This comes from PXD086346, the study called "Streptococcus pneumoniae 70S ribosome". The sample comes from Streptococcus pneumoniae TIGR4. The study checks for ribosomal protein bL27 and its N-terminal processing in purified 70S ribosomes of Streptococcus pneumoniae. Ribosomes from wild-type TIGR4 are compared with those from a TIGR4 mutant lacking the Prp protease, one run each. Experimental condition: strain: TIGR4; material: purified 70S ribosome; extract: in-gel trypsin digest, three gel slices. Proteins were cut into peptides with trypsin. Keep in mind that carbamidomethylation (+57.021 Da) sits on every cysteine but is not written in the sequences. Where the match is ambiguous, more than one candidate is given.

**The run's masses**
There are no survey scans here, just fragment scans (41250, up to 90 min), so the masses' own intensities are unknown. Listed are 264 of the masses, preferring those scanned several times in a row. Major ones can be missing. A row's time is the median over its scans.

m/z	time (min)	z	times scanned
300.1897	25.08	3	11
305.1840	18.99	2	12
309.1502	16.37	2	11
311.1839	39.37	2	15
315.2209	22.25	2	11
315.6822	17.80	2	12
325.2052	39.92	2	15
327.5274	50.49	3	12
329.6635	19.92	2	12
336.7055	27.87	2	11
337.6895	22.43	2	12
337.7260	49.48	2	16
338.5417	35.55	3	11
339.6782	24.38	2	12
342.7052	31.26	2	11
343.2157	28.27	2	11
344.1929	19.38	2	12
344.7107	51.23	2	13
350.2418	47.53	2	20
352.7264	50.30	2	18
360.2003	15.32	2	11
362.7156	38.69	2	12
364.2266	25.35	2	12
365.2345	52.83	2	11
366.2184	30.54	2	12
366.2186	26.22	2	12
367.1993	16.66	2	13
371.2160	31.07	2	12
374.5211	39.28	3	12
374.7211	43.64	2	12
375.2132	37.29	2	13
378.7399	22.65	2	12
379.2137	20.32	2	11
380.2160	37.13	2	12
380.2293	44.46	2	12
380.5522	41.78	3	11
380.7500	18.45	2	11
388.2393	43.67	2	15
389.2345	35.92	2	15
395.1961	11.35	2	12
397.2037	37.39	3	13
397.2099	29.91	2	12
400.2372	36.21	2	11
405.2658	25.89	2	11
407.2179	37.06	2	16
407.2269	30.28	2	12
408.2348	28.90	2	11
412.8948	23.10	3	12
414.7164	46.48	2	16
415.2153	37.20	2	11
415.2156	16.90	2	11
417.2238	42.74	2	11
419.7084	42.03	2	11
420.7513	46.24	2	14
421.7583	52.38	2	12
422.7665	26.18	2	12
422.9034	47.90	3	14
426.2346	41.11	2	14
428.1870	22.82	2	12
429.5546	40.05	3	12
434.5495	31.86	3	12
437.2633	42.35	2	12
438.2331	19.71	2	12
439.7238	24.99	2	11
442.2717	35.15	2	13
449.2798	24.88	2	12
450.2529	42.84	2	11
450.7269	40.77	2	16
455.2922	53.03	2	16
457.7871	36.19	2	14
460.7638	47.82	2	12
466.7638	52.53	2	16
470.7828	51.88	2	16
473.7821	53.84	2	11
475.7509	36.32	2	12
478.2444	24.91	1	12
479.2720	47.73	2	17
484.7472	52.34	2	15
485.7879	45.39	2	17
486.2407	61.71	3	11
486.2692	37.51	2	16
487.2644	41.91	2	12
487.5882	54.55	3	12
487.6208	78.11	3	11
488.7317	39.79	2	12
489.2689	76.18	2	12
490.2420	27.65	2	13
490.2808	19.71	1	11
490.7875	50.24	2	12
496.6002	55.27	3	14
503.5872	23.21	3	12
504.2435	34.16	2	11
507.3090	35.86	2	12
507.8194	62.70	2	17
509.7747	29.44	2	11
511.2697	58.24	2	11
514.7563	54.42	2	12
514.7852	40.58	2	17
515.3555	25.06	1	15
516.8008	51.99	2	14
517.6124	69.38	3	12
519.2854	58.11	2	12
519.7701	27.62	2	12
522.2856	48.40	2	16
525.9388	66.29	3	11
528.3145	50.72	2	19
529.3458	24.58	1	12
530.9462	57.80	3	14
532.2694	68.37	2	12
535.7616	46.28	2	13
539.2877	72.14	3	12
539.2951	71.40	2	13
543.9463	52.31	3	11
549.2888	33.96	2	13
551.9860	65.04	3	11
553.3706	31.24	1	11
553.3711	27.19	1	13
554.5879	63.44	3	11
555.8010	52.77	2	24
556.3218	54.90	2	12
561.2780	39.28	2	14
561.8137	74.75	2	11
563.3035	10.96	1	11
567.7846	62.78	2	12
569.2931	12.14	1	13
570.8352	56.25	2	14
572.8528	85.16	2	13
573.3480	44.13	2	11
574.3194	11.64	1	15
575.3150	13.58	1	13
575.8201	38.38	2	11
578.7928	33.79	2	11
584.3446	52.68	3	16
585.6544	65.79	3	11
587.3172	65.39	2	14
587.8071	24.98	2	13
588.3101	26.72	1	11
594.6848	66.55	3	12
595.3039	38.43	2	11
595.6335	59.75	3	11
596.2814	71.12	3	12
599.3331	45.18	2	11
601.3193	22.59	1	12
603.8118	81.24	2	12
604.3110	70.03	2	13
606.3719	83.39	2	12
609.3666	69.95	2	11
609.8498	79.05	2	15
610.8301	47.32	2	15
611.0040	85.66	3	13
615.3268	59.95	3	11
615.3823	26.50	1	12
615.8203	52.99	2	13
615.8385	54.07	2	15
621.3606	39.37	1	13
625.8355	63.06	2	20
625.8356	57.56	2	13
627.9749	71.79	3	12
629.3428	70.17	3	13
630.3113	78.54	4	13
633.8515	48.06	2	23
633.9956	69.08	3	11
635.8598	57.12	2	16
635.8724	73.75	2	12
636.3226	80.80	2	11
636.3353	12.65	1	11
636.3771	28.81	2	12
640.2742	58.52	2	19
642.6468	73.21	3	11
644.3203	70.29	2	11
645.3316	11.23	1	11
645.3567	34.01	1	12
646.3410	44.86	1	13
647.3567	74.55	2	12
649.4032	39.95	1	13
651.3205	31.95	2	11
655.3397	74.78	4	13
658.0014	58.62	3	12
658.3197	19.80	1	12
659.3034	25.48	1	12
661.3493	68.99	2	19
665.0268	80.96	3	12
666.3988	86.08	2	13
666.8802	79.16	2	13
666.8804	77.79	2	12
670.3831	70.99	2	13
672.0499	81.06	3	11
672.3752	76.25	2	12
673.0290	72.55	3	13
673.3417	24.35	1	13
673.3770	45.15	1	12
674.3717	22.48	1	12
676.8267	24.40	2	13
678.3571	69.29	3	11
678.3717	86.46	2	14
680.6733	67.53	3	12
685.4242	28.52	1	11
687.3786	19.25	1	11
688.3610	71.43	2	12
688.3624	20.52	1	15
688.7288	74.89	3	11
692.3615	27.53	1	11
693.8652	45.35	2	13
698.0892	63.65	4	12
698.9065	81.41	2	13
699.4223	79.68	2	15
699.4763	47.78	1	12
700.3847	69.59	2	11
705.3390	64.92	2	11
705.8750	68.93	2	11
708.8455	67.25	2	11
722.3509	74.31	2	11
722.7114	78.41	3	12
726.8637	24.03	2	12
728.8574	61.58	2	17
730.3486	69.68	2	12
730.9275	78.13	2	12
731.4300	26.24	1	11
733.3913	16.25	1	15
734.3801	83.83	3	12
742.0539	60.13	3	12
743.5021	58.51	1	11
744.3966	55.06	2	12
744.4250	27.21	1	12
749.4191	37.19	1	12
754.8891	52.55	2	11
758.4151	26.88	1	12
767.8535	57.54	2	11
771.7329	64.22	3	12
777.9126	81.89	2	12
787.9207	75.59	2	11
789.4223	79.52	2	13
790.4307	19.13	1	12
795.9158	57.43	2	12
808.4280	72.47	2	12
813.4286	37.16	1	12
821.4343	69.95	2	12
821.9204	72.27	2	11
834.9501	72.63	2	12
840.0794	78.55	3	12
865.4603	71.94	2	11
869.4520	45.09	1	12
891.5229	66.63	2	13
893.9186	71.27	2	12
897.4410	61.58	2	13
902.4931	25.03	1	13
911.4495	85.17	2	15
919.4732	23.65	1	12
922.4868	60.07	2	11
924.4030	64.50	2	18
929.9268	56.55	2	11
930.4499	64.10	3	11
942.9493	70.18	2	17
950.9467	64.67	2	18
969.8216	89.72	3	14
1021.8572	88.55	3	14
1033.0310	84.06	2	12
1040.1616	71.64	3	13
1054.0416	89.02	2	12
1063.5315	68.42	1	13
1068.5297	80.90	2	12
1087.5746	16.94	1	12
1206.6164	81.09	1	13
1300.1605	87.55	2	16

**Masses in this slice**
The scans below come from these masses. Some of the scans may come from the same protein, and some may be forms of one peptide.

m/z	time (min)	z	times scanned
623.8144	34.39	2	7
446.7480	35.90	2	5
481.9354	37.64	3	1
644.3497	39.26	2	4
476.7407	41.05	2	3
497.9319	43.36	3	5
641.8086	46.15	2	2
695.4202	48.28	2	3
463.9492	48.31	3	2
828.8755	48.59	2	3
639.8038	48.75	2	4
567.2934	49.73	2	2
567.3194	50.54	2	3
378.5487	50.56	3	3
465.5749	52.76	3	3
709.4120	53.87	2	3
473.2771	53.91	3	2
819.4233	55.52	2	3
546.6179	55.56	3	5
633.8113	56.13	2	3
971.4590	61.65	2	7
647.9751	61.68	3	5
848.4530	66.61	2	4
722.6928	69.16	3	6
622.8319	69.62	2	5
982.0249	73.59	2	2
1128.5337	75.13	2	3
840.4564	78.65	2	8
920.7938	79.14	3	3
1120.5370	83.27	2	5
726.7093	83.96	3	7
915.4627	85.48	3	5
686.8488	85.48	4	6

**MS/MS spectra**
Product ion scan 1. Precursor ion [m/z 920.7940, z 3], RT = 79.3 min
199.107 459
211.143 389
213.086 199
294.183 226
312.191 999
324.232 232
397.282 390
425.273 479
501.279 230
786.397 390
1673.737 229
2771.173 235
Labelled peaks: 199.107 [b2 +TP], 312.191 [b3 +L], 425.273 [b4 +I], 294.183 [b3-H2O], 397.282 [a4], 211.143 [int PL]
Sequences that fit:
  TPLIVSGANAVETSQLYHM(ox)ADHYVK - low
From: Protein translocase subunit SecA 1 (secA1, Q97PD6) (or a close relative), if the peptide is right

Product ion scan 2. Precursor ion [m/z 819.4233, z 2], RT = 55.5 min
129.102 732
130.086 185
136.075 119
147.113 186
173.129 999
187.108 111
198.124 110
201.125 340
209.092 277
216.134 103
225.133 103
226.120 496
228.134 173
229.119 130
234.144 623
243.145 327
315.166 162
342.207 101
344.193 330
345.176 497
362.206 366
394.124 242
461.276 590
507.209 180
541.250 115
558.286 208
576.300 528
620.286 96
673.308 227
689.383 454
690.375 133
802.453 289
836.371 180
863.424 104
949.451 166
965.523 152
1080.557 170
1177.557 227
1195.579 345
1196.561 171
Labelled peaks: 147.113 [y1 +K], 234.144 [y2 +S], 362.206 [y3 +Q], 461.276 [y4 +V], 576.300 [y5 +D], 689.383 [y6 +I], 802.453 [y7 +I], 965.523 [y8 +Y], 1080.557 [y9 +D], 1195.579 [y10 +D], 201.125 [b2 +SL], 315.166 [b3 +N], 558.286 [b5 +KD], 673.308 [b6 +D], 836.371 [b7 +Y], 949.451 [b8 +I], 1177.557 [b10 +ID], 129.102 [y1-H2O], 130.086 [y1-NH3], 216.134 [y2-H2O], 344.193 [y3-H2O], 345.176 [y3-NH3], 173.129 [a2], 228.134 [int LN], 229.119 [int ID], 243.145 [int NK], 394.124 [int DDY], 507.209 [int DDYI], 136.075 [Imm-Y]
Sequences that fit:
  SLNKDDYIIDVQSK - very high
From: Protein translocase subunit SecA 1 (secA1, Q97PD6) (or a close relative)

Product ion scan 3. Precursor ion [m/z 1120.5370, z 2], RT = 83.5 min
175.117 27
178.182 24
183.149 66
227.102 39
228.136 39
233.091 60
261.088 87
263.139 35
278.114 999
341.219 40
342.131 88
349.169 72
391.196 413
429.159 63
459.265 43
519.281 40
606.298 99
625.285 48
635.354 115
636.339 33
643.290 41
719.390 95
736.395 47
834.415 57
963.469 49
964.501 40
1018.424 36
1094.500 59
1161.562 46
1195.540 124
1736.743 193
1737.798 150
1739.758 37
Labelled peaks: 349.169 [y3 +SDK], 519.281 [y5 +GL], 606.298 [y6 +S], 719.390 [y7 +L], 834.415 [y8 +D], 963.469 [y9 +E], 1094.500 [y10 +M], 1195.540 [y11 +T], 278.114 [b2 +YN], 391.196 [b3 +L], 261.088 [b2-NH3], 227.102 [int PE], 341.219 [int NLL], 342.131 [int PED], 429.159 [int PEDS], 643.290 [int PEDSIT]
Sequences that fit:
  YNLLPEDSITMEDLSGLSDK - very high
From: Protein translocase subunit SecA 1 (secA1, Q97PD6) (or a close relative)

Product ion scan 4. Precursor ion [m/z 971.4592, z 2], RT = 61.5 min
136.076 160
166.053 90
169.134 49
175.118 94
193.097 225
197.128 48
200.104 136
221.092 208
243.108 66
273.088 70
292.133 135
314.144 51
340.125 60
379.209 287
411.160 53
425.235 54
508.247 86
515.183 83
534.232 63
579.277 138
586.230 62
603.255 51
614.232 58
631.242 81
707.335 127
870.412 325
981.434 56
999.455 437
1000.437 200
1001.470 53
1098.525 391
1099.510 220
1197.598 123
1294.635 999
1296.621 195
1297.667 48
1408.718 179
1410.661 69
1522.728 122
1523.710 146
Labelled peaks: 175.118 [y1 +R], 379.209 [y3 +GF], 508.247 [y4 +E], 707.335 [y6 +QA], 870.412 [y7 +Y], 999.455 [y8 +E], 1098.525 [y9 +V], 1197.598 [y10 +V], 1294.635 [y11 +P], 1522.728 [y13 +NN], 221.092 [b2 +GY], 292.133 [b3 +A], 534.232 [b5 +QN], 981.434 [y8-H2O], 631.242 [b6-NH3], 193.097 [a2], 169.134 [int PV-CO], 197.128 [int PV], 200.104 [int AQ], 243.108 [int QN], 314.144 [int AQN], 136.076 [Imm-Y]
Sequences that fit:
  GYAQNNPVVEYQAEGFR - very high
From: Protein translocase subunit SecA 1 (secA1, Q97PD6) (or a close relative)

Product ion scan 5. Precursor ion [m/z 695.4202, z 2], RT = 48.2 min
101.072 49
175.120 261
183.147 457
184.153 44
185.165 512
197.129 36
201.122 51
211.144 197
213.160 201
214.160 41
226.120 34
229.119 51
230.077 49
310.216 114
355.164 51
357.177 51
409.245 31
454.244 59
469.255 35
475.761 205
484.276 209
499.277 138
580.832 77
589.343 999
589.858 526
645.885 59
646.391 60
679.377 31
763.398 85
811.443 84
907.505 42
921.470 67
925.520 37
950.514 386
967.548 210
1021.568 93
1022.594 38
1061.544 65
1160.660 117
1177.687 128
Labelled peaks: 175.120 [y1 +R], 967.548 [y8], 484.276 [y8²⁺], 1177.687 [y10 +PI], 589.343 [y10²⁺], 645.885 [y11²⁺ +I], 213.160 [b2 +VI], 310.216 [b3 +P], 950.514 [y8-NH3], 475.761 [y8-NH3²⁺], 1160.660 [y10-NH3], 580.832 [y10-NH3²⁺], 185.165 [a2], 197.129 [int PV], 211.144 [int IP], 469.255 [int PTNR], 101.072 [Imm-Q], 646.391 [y11²⁺ M+1]
Sequences that fit:
  VIPIPTNRPVQR - high
From: Protein translocase subunit SecA 1 (secA1, Q97PD6) (or a close relative)
Likely co-fragmented peptide: VEQIGTPQEVYK (2+, m/z 695.87): 229.119 [b2], 357.177 [b3], 409.245 [y3], 763.398 [y6], 921.470 [y8]

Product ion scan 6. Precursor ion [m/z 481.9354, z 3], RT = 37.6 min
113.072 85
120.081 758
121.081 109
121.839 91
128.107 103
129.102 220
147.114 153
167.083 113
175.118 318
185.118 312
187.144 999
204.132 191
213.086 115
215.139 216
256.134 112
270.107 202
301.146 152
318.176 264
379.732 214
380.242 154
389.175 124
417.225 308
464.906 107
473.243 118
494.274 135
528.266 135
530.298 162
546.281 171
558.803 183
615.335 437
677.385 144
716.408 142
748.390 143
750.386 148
Labelled peaks: 175.118 [y1 +R], 379.732 [y6²⁺], 494.274 [y8²⁺ +ND], 558.803 [y9²⁺ +E], 615.335 [y10²⁺ +I], 215.139 [b2 +TI], 187.144 [a2]
Sequences that fit:
  TIIENDKGEIRR - high
From: Protein translocase subunit SecA 1 (secA1, Q97PD6) (or a close relative)

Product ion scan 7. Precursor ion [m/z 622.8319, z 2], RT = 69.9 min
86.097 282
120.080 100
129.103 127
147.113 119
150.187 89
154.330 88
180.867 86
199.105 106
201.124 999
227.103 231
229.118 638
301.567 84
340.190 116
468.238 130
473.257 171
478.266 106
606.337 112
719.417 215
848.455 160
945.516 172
Labelled peaks: 147.113 [y1 +K], 478.266 [y4 +AM(ox)I], 606.337 [y5 +Q], 719.417 [y6 +I], 848.455 [y7 +E], 945.516 [y8 +P], 473.257 [y8²⁺], 229.118 [b2 +DL], 129.103 [y1-H2O], 201.124 [a2], 227.103 [int PE], 340.190 [int PEI], 86.097 [Imm-L/I]
Sequences that fit:
  DLAPEIQAM(ox)IK - moderate
  DLAPEIQSMIK - very low
Another sequence also explains some of the peaks.

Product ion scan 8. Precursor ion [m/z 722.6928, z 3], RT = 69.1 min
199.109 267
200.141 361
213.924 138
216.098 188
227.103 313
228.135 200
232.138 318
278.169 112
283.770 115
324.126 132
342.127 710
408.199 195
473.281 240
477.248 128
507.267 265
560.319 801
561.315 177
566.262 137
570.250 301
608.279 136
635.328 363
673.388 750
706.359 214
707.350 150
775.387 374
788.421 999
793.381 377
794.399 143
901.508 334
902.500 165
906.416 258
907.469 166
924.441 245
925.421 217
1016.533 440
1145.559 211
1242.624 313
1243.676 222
Labelled peaks: 232.138 [y2 +GR], 473.281 [y4 +QI], 560.319 [y5 +S], 673.388 [y6 +L], 788.421 [y7 +D], 901.508 [y8 +L], 1016.533 [y9 +D], 1145.559 [y10 +E], 1242.624 [y11 +P], 228.135 [b2 +NI], 507.267 [b5 +AAH], 635.328 [b6 +Q], 706.359 [b7 +A], 793.381 [b8 +S], 924.441 [b9 +M], 775.387 [b8-H2O], 906.416 [b9-H2O], 200.141 [a2], 216.098 [int SQ], 227.103 [int PE], 342.127 [int PED], 408.199 [int AAHQ]
Sequences that fit:
  NIAAHQASMPEDLDLSQIGR - very high
From: Protein translocase subunit SecA 1 (secA1, Q97PD6)

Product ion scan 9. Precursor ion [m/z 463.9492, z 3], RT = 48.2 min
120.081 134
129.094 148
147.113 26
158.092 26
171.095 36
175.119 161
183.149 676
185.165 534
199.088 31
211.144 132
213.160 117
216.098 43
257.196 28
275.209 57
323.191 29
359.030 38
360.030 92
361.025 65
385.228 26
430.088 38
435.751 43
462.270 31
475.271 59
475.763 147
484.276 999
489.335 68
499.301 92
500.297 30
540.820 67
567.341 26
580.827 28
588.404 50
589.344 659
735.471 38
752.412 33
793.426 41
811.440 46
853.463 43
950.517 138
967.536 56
Same neutral mass as scan 5, in a different charge state and at about the same time. The peaks in common include that scan's b2, y1, y8, y8²⁺ and y10²⁺.
Labelled peaks: 175.119 [y1 +R], 499.301 [y4 +PVQ], 385.228 [y6²⁺ +NR], 435.751 [y7²⁺ +T], 967.536 [y8 +P], 484.276 [y8²⁺], 540.820 [y9²⁺ +I], 589.344 [y10²⁺ +P], 213.160 [b2 +VI], 158.092 [y1-NH3], 752.412 [y6-NH3], 853.463 [y7-NH3], 950.517 [y8-NH3], 475.271 [y8-H2O²⁺], 475.763 [y8-NH3²⁺], 580.827 [y10-NH3²⁺], 185.165 [a2], 183.149 [int IP-CO], 211.144 [int IP], 216.098 [int TN]
Sequences that fit:
  VIPIPTNRPVQR - very high
From: Protein translocase subunit SecA 1 (secA1, Q97PD6) (or a close relative)

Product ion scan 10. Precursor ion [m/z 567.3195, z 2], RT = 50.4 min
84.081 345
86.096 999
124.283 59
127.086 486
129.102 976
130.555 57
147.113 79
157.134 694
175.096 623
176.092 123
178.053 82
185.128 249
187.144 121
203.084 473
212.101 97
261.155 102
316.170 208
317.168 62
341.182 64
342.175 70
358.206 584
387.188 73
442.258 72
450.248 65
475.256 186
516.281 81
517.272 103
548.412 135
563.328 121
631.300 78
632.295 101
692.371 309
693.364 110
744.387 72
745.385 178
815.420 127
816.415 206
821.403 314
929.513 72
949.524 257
Labelled peaks: 450.248 [y3 +FQR], 563.328 [y4 +L], 692.371 [y5 +E], 821.403 [y6 +E], 949.524 [y7 +K], 475.256 [y7²⁺], 185.128 [b2 +AI], 442.258 [b4 +KE], 157.134 [a2], 387.188 [int KEE], 84.081 [Imm-K-NH3], 86.096 [Imm-L/I]
Sequences that fit:
  AIKEELFQR - very high
From: Protein translocase subunit SecA 1 (secA1, Q97PD6) (or a close relative)
Likely co-fragmented peptide: AMIALDGTPNK (2+, m/z 565.80): 147.113 [y1], 203.084 [b2], 261.155 [y2], 316.170 [b3], 358.206 [y3], 631.300 [y6], 744.387 [y7], 815.420 [y8]

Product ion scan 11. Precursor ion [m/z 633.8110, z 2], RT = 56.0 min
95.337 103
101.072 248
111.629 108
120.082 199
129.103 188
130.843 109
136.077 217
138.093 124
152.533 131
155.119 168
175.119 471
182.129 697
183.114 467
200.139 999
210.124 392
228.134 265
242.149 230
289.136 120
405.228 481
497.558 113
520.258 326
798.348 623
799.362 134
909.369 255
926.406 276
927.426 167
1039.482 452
Labelled peaks: 175.119 [y1 +R], 405.228 [y3 +VM], 520.258 [y4 +D], 798.348 [y6 +YD], 926.406 [y7 +Q], 1039.482 [y8 +L], 228.134 [b2 +QV], 289.136 [y2-NH3], 210.124 [b2-H2O], 101.072 [a1], 200.139 [a2], 242.149 [int LQ], 136.077 [Imm-Y]
Sequences that fit:
  QVLQYDDVMR - very high
From: Protein translocase subunit SecA 1 (secA1, Q97PD6) (or a close relative)

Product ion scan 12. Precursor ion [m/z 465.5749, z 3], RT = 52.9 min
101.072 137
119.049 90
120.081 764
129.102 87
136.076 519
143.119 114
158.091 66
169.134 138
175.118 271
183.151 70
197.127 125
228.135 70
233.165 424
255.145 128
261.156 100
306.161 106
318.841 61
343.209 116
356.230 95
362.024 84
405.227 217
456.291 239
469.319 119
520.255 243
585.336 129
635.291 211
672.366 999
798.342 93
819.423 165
Relative to scan 11, this peptide measures about 128.10 Da heavier. Shared peaks include scan 11's y1, y3, y4 and y6. Shifted by that mass: that scan's b2 to 356.230 (b3 here).
Labelled peaks: 175.118 [y1 +R], 306.161 [y2 +M], 405.227 [y3 +V], 520.255 [y4 +D], 635.291 [y5 +D], 798.342 [y6 +Y], 356.230 [b3 +KQV], 469.319 [b4 +L], 158.091 [y1-NH3], 120.081 [b2-H2O²⁺], 228.135 [int QV], 101.072 [Imm-Q], 136.076 [Imm-Y]
Sequences that fit:
  KQVLQYDDVMR - very high
From: Protein translocase subunit SecA 1 (secA1, Q97PD6) (or a close relative)

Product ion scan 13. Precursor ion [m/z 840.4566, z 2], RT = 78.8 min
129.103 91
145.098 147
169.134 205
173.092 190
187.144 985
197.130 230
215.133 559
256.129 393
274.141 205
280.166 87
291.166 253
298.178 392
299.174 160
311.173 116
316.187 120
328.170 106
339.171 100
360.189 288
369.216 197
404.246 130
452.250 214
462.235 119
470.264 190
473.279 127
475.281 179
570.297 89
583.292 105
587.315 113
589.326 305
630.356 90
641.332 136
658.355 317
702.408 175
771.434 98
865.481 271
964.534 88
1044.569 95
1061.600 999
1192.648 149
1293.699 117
Labelled peaks: 291.166 [y3 +SGK], 404.246 [y4 +L], 475.281 [y5 +A], 589.326 [y6 +N], 702.408 [y7 +L], 865.481 [y8 +Y], 964.534 [y9 +V], 1061.600 [y10 +P], 1192.648 [y11 +M], 1293.699 [y12 +T], 316.187 [b3 +TLT], 129.103 [y1-H2O], 274.141 [y3-NH3], 1044.569 [y10-NH3], 197.130 [b2-H2O], 298.178 [b3-H2O], 369.216 [b4-H2O], 470.264 [b5-H2O], 187.144 [a2], 145.098 [int TA-CO], 173.092 [int TA], 328.170 [int MPV], 360.189 [int PVY], 462.235 [int YLNA], 473.279 [int PVYL], 587.315 [int PVYLN], 658.355 [int PVYLNA]
Sequences that fit:
  TLTATMPVYLNALSGK - very high
From: Protein translocase subunit SecA 1 (secA1, Q97PD6) (or a close relative)

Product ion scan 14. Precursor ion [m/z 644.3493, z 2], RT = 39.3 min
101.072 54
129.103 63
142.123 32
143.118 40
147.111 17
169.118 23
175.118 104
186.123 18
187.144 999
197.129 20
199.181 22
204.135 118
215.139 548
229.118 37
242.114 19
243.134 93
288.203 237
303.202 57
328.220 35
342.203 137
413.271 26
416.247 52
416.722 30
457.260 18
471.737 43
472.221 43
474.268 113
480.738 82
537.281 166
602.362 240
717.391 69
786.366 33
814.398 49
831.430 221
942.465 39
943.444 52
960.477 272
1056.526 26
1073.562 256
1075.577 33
Against scan 6, this peptide measures about 156.10 Da lighter. Recurring here: scan 6's b2 and y1. Moved by the same mass, divided by the ion's charge: that scan's y10²⁺ to 537.281 (y9²⁺ here).
Labelled peaks: 175.118 [y1 +R], 288.203 [y2 +I], 474.268 [y4 +GE], 602.362 [y5 +K], 717.391 [y6 +D], 831.430 [y7 +N], 960.477 [y8 +E], 480.738 [y8²⁺], 1073.562 [y9 +I], 537.281 [y9²⁺], 215.139 [b2 +TI], 328.220 [b3 +I], 457.260 [b4 +E], 814.398 [y7-NH3], 942.465 [y8-H2O], 943.444 [y8-NH3], 471.737 [y8-H2O²⁺], 472.221 [y8-NH3²⁺], 1056.526 [y9-NH3], 197.129 [b2-H2O], 187.144 [a2], 186.123 [int KG], 243.134 [int IE]
Sequences that fit:
  TIIENDKGEIR - very high
From: Protein translocase subunit SecA 1 (secA1, Q97PD6) (or a close relative)

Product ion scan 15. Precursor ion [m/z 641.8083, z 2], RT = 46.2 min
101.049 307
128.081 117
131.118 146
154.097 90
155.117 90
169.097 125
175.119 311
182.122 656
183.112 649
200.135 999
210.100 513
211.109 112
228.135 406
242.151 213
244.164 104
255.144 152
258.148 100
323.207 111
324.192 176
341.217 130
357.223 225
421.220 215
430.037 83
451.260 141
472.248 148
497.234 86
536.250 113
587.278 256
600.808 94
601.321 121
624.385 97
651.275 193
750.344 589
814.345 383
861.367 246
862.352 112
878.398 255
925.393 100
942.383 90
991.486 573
Against scan 11, this peptide measures about 15.99 Da heavier. The peaks in common include scan 11's b2 and y1. Shifted by that mass: scan 11's y3 to 421.220, y4 to 536.250, y6 to 814.345, y7 to 942.383.
Labelled peaks: 175.119 [y1 +R], 421.220 [y3 +VM(ox)], 536.250 [y4 +D], 651.275 [y5 +D], 814.345 [y6 +Y], 942.383 [y7 +Q], 228.135 [b2 +QV], 341.217 [b3 +L], 357.223 [y3-CH4SO], 472.248 [y4-CH4SO], 587.278 [y5-CH4SO], 750.344 [y6-CH4SO], 878.398 [y7-CH4SO], 991.486 [y8-CH4SO], 211.109 [b2-NH3], 323.207 [b3-H2O], 324.192 [b3-NH3], 451.260 [b4-H2O]
Sequences that fit:
  QVLQYDDVM(ox)R - very high
From: Protein translocase subunit SecA 1 (secA1, Q97PD6) (or a close relative)

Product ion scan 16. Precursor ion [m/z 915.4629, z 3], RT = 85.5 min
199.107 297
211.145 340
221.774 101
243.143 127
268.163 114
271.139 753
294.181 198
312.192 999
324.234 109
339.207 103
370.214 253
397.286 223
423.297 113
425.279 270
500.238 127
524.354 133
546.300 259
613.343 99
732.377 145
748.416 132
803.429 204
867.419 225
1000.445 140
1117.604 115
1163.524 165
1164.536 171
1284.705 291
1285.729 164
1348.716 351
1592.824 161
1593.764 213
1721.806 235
Labelled peaks: 546.300 [y4], 732.377 [y6 +AD], 1163.524 [y9 +YHM], 1721.806 [y14], 199.107 [b2 +TP], 312.192 [b3 +L], 425.279 [b4 +I], 524.354 [b5 +V], 294.181 [b3-H2O], 423.297 [int PLIV], 1164.536 [y9 M+1]
Sequences that fit:
  TPLIVSGANAVETSQLYHMADHYVK - high
From: Protein translocase subunit SecA 1 (secA1, Q97PD6) (or a close relative)

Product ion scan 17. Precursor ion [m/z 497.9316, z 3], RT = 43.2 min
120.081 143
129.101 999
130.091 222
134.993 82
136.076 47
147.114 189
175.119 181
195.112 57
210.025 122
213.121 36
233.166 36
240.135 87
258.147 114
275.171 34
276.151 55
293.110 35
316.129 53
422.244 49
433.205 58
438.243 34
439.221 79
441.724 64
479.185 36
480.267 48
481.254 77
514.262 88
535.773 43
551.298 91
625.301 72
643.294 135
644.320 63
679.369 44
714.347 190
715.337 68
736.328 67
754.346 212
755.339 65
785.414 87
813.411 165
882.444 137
Labelled peaks: 147.114 [y1 +K], 275.171 [y2 +Q], 422.244 [y3 +F], 679.369 [y5 +KE], 514.262 [b4], 643.294 [b5 +E], 714.347 [b6 +A], 813.411 [b7 +V], 535.773 [b9²⁺ +KE], 129.101 [y1-H2O], 258.147 [y2-NH3], 481.254 [y8-NH3²⁺], 625.301 [b5-H2O], 785.414 [a7], 120.081 [Imm-F]
Sequences that fit:
  LRDEEAVKEFQK - very high
From: Protein translocase subunit SecA 1 (secA1, Q97PD6) (or a close relative)

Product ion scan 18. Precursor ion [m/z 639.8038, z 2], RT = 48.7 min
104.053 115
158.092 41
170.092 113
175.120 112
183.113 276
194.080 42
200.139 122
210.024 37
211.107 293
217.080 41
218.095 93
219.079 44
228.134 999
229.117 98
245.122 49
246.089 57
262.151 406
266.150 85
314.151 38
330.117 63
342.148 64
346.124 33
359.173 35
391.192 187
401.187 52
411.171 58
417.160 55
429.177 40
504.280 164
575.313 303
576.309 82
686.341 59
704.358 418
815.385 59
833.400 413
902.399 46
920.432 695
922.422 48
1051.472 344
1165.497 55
Labelled peaks: 175.120 [y1 +R], 262.151 [y2 +S], 391.192 [y3 +E], 504.280 [y4 +I], 575.313 [y5 +A], 704.358 [y6 +E], 833.400 [y7 +E], 920.432 [y8 +S], 1051.472 [y9 +M], 228.134 [b2 +LN], 359.173 [b3 +M], 158.092 [y1-NH3], 245.122 [y2-NH3], 686.341 [y6-H2O], 815.385 [y7-H2O], 211.107 [b2-NH3], 342.148 [b3-NH3], 429.177 [b4-NH3], 200.139 [a2], 217.080 [int SE], 218.095 [int NM-CO], 219.079 [int MS], 246.089 [int NM], 346.124 [int SEE], 417.160 [int SEEA], 104.053 [Imm-M]
Sequences that fit:
  LNMSEEAIESR - very high
From: Protein translocase subunit SecA 1 (secA1, Q97PD6) (or a close relative)

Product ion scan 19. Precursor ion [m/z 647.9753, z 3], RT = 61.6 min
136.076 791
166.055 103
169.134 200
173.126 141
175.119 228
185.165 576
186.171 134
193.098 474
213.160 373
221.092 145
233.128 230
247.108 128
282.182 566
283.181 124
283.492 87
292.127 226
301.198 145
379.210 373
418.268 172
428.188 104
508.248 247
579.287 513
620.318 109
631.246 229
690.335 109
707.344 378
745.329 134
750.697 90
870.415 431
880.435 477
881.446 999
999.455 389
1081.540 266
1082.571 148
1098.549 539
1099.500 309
The same neutral mass as scan 4, in a different charge state and at about the same time. Recurring here: that scan's b2, b3, y1, y3, y4, y6, y7 and y8.
Labelled peaks: 175.119 [y1 +R], 379.210 [y3 +GF], 508.248 [y4 +E], 579.287 [y5 +A], 707.344 [y6 +Q], 870.415 [y7 +Y], 999.455 [y8 +E], 221.092 [b2 +GY], 292.127 [b3 +A], 745.329 [b7], 631.246 [b6-NH3], 193.098 [a2], 428.188 [int AQNN], 136.076 [Imm-Y]
Sequences that fit:
  GYAQNNPVVEYQAEGFR - very high
From: Protein translocase subunit SecA 1 (secA1, Q97PD6) (or a close relative)

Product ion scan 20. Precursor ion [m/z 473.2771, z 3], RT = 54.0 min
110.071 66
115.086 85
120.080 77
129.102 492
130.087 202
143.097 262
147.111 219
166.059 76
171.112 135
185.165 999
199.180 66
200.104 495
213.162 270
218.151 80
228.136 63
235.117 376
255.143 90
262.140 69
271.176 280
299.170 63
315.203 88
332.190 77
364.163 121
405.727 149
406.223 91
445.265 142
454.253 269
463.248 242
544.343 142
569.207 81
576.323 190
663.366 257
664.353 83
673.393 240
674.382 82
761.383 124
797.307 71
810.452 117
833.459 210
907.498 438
Labelled peaks: 147.111 [y1 +K], 218.151 [y2 +A], 332.190 [y3 +N], 544.343 [y5 +VL], 673.393 [y6 +E], 810.452 [y7 +H], 405.727 [y7²⁺], 907.498 [y8 +P], 454.253 [y8²⁺], 213.162 [b2 +LV], 129.102 [y1-H2O], 130.087 [y1-NH3], 185.165 [a2], 171.112 [int VA], 200.104 [int AAG], 228.136 [int LN], 235.117 [int PH], 299.170 [int LNA], 364.163 [int PHE], 110.071 [Imm-H]
Sequences that fit:
  LVAAGVPHEVLNAK - very high
From: Protein translocase subunit SecA 1 (secA1, Q97PD6) (or a close relative)

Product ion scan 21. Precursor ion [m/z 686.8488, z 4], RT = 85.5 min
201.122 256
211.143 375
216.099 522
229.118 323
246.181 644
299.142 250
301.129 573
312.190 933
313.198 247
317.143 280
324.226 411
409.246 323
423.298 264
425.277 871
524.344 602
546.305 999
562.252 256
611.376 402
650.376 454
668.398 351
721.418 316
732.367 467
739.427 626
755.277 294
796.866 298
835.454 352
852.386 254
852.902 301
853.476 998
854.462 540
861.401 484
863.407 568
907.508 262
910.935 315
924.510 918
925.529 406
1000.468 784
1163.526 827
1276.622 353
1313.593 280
Same neutral mass as scan 16, in a different charge state and at about the same time. The peaks in common include scan 16's b3, b4, b5, y4, y6 and y9.
Labelled peaks: 246.181 [y2 +VK], 409.246 [y3 +Y], 546.305 [y4 +H], 732.367 [y6 +AD], 863.407 [y7 +M], 1000.468 [y8 +H], 1163.526 [y9 +Y], 1276.622 [y10 +L], 861.401 [y14²⁺], 910.935 [y15²⁺ +V], 312.190 [b3 +TPL], 425.277 [b4 +I], 524.344 [b5 +V], 611.376 [b6 +S], 668.398 [b7 +G], 739.427 [b8 +A], 853.476 [b9 +N], 924.510 [b10 +A], 852.386 [y14-H2O²⁺], 721.418 [b8-H2O], 201.122 [int VE-CO], 211.143 [int PL], 216.099 [int SQ], 229.118 [int VE], 301.129 [int YH], 317.143 [int TSQ], 324.226 [int PLI], 423.298 [int PLIV]
Sequences that fit:
  TPLIVSGANAVETSQLYHMADHYVK - high
  PTLIVSGANAVETSQLYHMADHYVK - very low
The peaks leave doubt about the order of one residue pair.
From: Protein translocase subunit SecA 1 (secA1, Q97PD6) (or a close relative)

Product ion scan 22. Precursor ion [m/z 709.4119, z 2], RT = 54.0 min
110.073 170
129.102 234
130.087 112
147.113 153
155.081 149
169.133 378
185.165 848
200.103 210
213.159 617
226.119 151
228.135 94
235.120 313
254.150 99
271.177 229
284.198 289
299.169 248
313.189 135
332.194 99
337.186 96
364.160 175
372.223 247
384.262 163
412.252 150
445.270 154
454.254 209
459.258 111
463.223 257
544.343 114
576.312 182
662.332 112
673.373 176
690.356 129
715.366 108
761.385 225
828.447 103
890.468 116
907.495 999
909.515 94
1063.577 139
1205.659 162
The same neutral mass as scan 20, in a different charge state and at about the same time. The peaks in common include that scan's b2, y1, y3, y5, y8 and y8²⁺.
Labelled peaks: 147.113 [y1 +K], 332.194 [y3 +NA], 445.270 [y4 +L], 544.343 [y5 +V], 907.495 [y8 +PHE], 454.254 [y8²⁺], 1063.577 [y10 +GV], 1205.659 [y12 +AA], 213.159 [b2 +LV], 284.198 [b3 +A], 412.252 [b5 +AG], 129.102 [y1-H2O], 130.087 [y1-NH3], 890.468 [y8-NH3], 185.165 [a2], 384.262 [a5], 200.103 [int AAG], 228.135 [int LN], 235.120 [int PH], 254.150 [int GVP], 299.169 [int LNA], 364.160 [int PHE], 576.312 [int PHEVL], 690.356 [int PHEVLN], 110.073 [Imm-H]
Sequences that fit:
  LVAAGVPHEVLNAK - very high
From: Protein translocase subunit SecA 1 (secA1, Q97PD6) (or a close relative)

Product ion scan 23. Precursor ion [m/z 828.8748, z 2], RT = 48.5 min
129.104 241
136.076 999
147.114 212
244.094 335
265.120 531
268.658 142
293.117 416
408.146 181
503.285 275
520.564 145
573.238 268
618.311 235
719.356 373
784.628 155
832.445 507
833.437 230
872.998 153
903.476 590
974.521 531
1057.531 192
Labelled peaks: 147.114 [y1 +K], 503.285 [y4 +DQL], 618.311 [y5 +D], 719.356 [y6 +T], 832.445 [y7 +L], 903.476 [y8 +A], 974.521 [y9 +A], 293.117 [b2 +YE], 408.146 [b3 +D], 129.104 [y1-H2O], 265.120 [a2], 244.094 [int DQ], 136.076 [Imm-Y]
Sequences that fit:
  YEDQM(ox)AALTDDQLK - very high
From: Protein translocase subunit SecA 1 (secA1, Q97PD6) (or a close relative)

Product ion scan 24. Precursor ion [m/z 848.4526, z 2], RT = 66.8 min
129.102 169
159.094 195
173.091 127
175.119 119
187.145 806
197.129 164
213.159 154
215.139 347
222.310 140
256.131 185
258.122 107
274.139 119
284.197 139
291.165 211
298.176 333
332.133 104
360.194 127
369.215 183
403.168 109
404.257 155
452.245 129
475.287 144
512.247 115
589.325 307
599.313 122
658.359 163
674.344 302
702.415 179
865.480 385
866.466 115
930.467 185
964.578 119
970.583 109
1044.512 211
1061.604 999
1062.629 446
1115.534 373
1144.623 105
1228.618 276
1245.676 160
Compared with scan 13, the neutral mass is about 15.99 Da heavier. Recurring here: that scan's y3, y4, y5, y6, y7, y8 and y10.
Labelled peaks: 291.165 [y3 +SGK], 404.257 [y4 +L], 475.287 [y5 +A], 589.325 [y6 +N], 702.415 [y7 +L], 865.480 [y8 +Y], 1061.604 [y10 +PV], 215.139 [b2 +TL], 129.102 [y1-H2O], 274.139 [y3-NH3], 197.129 [b2-H2O], 298.176 [b3-H2O], 369.215 [b4-H2O], 187.145 [a2], 173.091 [int TA], 360.194 [int PVY], 658.359 [int PVYLNA]
Sequences that fit:
  TLTATM(ox)PVYLNALSGK - very high
From: Protein translocase subunit SecA 1 (secA1, Q97PD6) (or a close relative)
Likely co-fragmented peptide: VLAWLANGAQPSDTVR (2+, m/z 849.45): 175.119 [y1], 213.159 [b2], 284.197 [b3], 674.344 [y6], 930.467 [y9], 1044.512 [y10]

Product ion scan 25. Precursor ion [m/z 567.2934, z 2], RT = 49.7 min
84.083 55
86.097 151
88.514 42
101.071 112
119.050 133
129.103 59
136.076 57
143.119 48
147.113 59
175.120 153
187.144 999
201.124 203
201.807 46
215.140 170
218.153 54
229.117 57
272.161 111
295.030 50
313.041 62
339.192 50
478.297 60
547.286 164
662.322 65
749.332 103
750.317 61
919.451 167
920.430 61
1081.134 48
Labelled peaks: 175.120 [y1 +R], 547.286 [y5], 919.451 [y9], 215.140 [b2 +TI], 272.161 [b3 +G], 187.144 [a2], 201.124 [int LS], 229.117 [int ID], 86.097 [Imm-L/I]
Sequences that fit:
  TIGLSDSGIDR - very high
From: Protein translocase subunit SecA 1 (secA1, Q97PD6) (or a close relative)

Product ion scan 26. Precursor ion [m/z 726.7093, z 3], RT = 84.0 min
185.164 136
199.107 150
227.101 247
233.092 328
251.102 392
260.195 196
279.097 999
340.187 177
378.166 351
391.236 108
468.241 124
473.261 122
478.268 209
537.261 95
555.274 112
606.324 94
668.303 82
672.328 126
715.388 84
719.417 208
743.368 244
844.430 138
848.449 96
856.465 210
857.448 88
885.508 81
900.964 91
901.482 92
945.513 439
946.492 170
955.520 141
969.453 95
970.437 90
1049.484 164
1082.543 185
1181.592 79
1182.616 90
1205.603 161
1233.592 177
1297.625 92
Labelled peaks: 260.195 [y2 +IK], 391.236 [y3 +M], 478.268 [y4 +S], 606.324 [y5 +Q], 719.417 [y6 +I], 848.449 [y7 +E], 945.513 [y8 +P], 473.261 [y8²⁺], 844.430 [y15²⁺], 900.964 [y16²⁺ +I], 279.097 [b2 +YD], 378.166 [b3 +V], 1049.484 [b9], 1233.592 [b11 +LA], 251.102 [a2], 199.107 [int PE-CO], 227.101 [int PE], 340.187 [int PEI], 468.241 [int PEIQ], 555.274 [int PEIQS]
Sequences that fit:
  YDVITADRDLAPEIQSMIK - high
From: Protein translocase subunit SecA 1 (secA1, Q97PD6)

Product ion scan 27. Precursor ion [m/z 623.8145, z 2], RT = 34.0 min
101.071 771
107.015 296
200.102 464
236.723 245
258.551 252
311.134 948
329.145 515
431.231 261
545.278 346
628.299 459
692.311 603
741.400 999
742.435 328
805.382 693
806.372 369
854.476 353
Labelled peaks: 431.231 [y4], 545.278 [y5 +N], 692.311 [y6 +M(ox)], 329.145 [b3 +EAQ], 741.400 [y7-CH4SO], 311.134 [b3-H2O], 101.071 [Imm-Q]
Sequences that fit:
  EAQIIM(ox)NAGQR - high
From: Protein translocase subunit SecA 1 (secA1, Q97PD6) (or a close relative)

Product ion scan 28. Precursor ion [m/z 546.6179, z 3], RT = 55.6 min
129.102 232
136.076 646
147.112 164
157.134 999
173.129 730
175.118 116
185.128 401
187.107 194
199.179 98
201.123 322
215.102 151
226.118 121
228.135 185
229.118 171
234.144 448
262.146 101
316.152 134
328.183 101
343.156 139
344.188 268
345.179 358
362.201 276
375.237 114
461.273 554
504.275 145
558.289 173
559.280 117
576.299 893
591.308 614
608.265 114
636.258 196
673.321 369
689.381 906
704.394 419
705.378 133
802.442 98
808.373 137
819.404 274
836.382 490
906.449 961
Same neutral mass as scan 2, in a different charge state and at about the same time. Recurring here: that scan's b6, b7, y1, y2, y3, y4, y5 and y6.
Labelled peaks: 147.112 [y1 +K], 234.144 [y2 +S], 362.201 [y3 +Q], 461.273 [y4 +V], 576.299 [y5 +D], 689.381 [y6 +I], 201.123 [b2 +SL], 558.289 [b5 +NKD], 673.321 [b6 +D], 836.382 [b7 +Y], 129.102 [y1-H2O], 344.188 [y3-H2O], 345.179 [y3-NH3], 559.280 [y5-NH3], 173.129 [a2], 187.107 [int DV-CO], 215.102 [int DV], 228.135 [int LN], 229.118 [int ID], 136.076 [Imm-Y]
Sequences that fit:
  SLNKDDYIIDVQSK - very high
From: Protein translocase subunit SecA 1 (secA1, Q97PD6) (or a close relative)
Likely co-fragmented peptide: ALSDLSELSR (2+, m/z 545.79): 175.118 [y1], 185.128 [b2], 375.237 [y3], 504.275 [y4], 591.308 [y5], 704.394 [y6], 906.449 [y8]

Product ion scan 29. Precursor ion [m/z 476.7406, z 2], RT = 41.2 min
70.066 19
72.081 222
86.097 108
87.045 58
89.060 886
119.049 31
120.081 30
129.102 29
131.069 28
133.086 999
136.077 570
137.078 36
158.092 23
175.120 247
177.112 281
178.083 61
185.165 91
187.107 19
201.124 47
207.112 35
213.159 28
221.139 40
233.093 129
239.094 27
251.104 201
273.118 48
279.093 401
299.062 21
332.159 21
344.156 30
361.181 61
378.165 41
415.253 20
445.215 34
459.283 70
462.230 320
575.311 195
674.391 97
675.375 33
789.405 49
Labelled peaks: 175.120 [y1 +R], 361.181 [y3 +AD], 462.230 [y4 +T], 575.311 [y5 +I], 674.391 [y6 +V], 789.405 [y7 +D], 279.093 [b2 +YD], 378.165 [b3 +V], 158.092 [y1-NH3], 273.118 [y2-NH3], 344.156 [y3-NH3], 251.104 [a2], 185.165 [int VI-CO], 213.159 [int VI], 72.081 [Imm-V], 86.097 [Imm-L/I], 136.077 [Imm-Y]
Sequences that fit:
  YDVITADR - very high
From: Protein translocase subunit SecA 1 (secA1, Q97PD6) (or a close relative)

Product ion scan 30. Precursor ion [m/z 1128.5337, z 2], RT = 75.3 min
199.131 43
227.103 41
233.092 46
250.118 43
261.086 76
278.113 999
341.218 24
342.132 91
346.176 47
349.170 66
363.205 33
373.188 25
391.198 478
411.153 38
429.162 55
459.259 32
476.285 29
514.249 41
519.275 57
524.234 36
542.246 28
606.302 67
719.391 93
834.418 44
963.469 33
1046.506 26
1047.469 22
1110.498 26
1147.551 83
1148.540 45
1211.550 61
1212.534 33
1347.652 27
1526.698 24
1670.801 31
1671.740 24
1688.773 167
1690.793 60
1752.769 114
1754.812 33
Compared with scan 3, this peptide measures about 15.99 Da heavier. Shared peaks include that scan's b2, b3, y3, y5, y6, y7, y8 and y9. Shifted by that mass: that scan's y10 to 1110.498, y11 to 1211.550.
Labelled peaks: 349.170 [y3 +SDK], 519.275 [y5 +GL], 606.302 [y6 +S], 719.391 [y7 +L], 834.418 [y8 +D], 963.469 [y9 +E], 1110.498 [y10 +M(ox)], 1211.550 [y11 +T], 1526.698 [y14 +DSI], 1752.769 [y16 +PE], 278.113 [b2 +YN], 391.198 [b3 +L], 1147.551 [y11-CH4SO], 1688.773 [y16-CH4SO], 261.086 [b2-NH3], 373.188 [b3-H2O], 250.118 [a2], 363.205 [a3], 227.103 [int PE], 341.218 [int NLL], 342.132 [int PED], 429.162 [int PEDS], 542.246 [int PEDSI]
Sequences that fit:
  YNLLPEDSITM(ox)EDLSGLSDK - very high
From: Protein translocase subunit SecA 1 (secA1, Q97PD6) (or a close relative)

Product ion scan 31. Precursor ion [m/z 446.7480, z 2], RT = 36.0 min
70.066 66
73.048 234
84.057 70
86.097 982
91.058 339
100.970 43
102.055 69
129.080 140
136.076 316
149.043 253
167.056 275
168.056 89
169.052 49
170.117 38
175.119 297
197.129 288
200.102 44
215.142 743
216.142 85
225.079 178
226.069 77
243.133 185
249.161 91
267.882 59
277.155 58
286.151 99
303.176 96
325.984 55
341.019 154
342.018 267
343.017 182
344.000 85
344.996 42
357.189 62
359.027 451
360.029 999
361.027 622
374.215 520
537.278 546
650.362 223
Labelled peaks: 175.119 [y1 +R], 303.176 [y2 +Q], 374.215 [y3 +A], 537.278 [y4 +Y], 650.362 [y5 +I], 243.133 [b2 +EI], 286.151 [y2-NH3], 357.189 [y3-NH3], 102.055 [a1], 215.142 [a2], 200.102 [int AQ], 249.161 [int IY-CO], 277.155 [int IY], 86.097 [Imm-L/I], 136.076 [Imm-Y]
Sequences that fit:
  EIIYAQR - very high
From: Protein translocase subunit SecA 1 (secA1, Q97PD6) (or a close relative)

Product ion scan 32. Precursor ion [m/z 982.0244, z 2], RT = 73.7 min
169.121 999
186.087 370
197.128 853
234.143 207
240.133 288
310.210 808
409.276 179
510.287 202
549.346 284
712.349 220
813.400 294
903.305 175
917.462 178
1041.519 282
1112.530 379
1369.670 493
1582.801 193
Labelled peaks: 234.143 [y2 +SK], 510.287 [y4 +YI], 712.349 [y6 +SD], 813.400 [y7 +T], 1041.519 [y9 +VE], 1112.530 [y10 +A], 1369.670 [y13 +GTV], 186.087 [b2 +GQ], 310.210 [int PVL], 409.276 [int PVLV]
Sequences that fit:
  GQPVLVGTVAVETSDYISK - high
From: Protein translocase subunit SecA 1 (secA1, Q97PD6) (or a close relative)

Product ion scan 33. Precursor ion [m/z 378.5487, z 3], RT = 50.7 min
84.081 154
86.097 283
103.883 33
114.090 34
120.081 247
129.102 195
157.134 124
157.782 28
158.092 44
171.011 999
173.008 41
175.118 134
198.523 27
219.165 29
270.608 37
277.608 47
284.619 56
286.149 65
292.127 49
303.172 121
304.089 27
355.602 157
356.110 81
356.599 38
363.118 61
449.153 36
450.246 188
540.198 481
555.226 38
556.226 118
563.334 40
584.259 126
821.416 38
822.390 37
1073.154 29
Same neutral mass as scan 10, in a different charge state and at about the same time. Shared peaks include that scan's y3, y4 and y6.
Labelled peaks: 175.118 [y1 +R], 303.172 [y2 +Q], 450.246 [y3 +F], 563.334 [y4 +L], 821.416 [y6 +EE], 158.092 [y1-NH3], 286.149 [y2-NH3], 157.134 [a2], 84.081 [Imm-K-NH3], 86.097 [Imm-L/I], 120.081 [Imm-F]
Sequences that fit:
  AIKEELFQR - very high
From: Protein translocase subunit SecA 1 (secA1, Q97PD6) (or a close relative)

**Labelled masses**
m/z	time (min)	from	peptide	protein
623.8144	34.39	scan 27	EAQIIM(ox)NAGQR	secA1 (or a close relative)
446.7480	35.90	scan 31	EIIYAQR	secA1 (or a close relative)
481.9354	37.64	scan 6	TIIENDKGEIRR	secA1 (or a close relative)
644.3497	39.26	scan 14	TIIENDKGEIR	secA1 (or a close relative)
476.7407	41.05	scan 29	YDVITADR	secA1 (or a close relative)
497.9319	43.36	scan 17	LRDEEAVKEFQK	secA1 (or a close relative)
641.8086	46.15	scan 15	QVLQYDDVM(ox)R	secA1 (or a close relative)
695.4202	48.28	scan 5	VIPIPTNRPVQR	secA1 (or a close relative)
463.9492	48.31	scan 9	VIPIPTNRPVQR	secA1 (or a close relative)
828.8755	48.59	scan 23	YEDQM(ox)AALTDDQLK	secA1 (or a close relative)
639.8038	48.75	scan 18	LNMSEEAIESR	secA1 (or a close relative)
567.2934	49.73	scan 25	TIGLSDSGIDR	secA1 (or a close relative)
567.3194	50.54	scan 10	AIKEELFQR	secA1 (or a close relative)
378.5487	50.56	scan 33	AIKEELFQR	secA1 (or a close relative)
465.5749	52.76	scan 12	KQVLQYDDVMR	secA1 (or a close relative)
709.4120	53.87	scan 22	LVAAGVPHEVLNAK	secA1 (or a close relative)
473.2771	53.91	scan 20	LVAAGVPHEVLNAK	secA1 (or a close relative)
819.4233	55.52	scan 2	SLNKDDYIIDVQSK	secA1 (or a close relative)
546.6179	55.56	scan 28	SLNKDDYIIDVQSK	secA1 (or a close relative)
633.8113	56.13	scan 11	QVLQYDDVMR	secA1 (or a close relative)
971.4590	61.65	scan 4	GYAQNNPVVEYQAEGFR	secA1 (or a close relative)
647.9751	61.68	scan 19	GYAQNNPVVEYQAEGFR	secA1 (or a close relative)
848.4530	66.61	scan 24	TLTATM(ox)PVYLNALSGK	secA1 (or a close relative)
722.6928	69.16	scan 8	NIAAHQASMPEDLDLSQIGR	secA1
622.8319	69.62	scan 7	DLAPEIQAM(ox)IK (uncertain)	-
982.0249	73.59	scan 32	GQPVLVGTVAVETSDYISK	secA1 (or a close relative)
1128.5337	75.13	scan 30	YNLLPEDSITM(ox)EDLSGLSDK	secA1 (or a close relative)
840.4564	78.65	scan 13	TLTATMPVYLNALSGK	secA1 (or a close relative)
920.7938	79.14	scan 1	TPLIVSGANAVETSQLYHM(ox)ADHYVK (uncertain)	secA1 (or a close relative), if the peptide is right
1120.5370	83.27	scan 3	YNLLPEDSITMEDLSGLSDK	secA1 (or a close relative)
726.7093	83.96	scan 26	YDVITADRDLAPEIQSMIK	secA1
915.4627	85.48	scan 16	TPLIVSGANAVETSQLYHMADHYVK	secA1 (or a close relative)
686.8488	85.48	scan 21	TPLIVSGANAVETSQLYHMADHYVK	secA1 (or a close relative)

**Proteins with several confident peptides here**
- Scans 2, 3, 4, 5, 6, 8, 9, 10, 11, 12, 13, 14, 15, 16, 17, 18, 19, 20, 21, 22, 23, 24, 25, 26, 27, 28, 29, 30, 31, 32 and 33: 22 peptides of Protein translocase subunit SecA 1 (secA1, Q97PD6). These scans cover residues 7-18, 29-42, 107-122, 219-268, 390-401, 430-448, 450-463, 468-478, 562-572, 594-604, 608-633, 661-689, 701-712, 741-757 and 798-817 of its 837 residues. 20 of the peptides could also come from a close relative. Scan 1 may belong here too.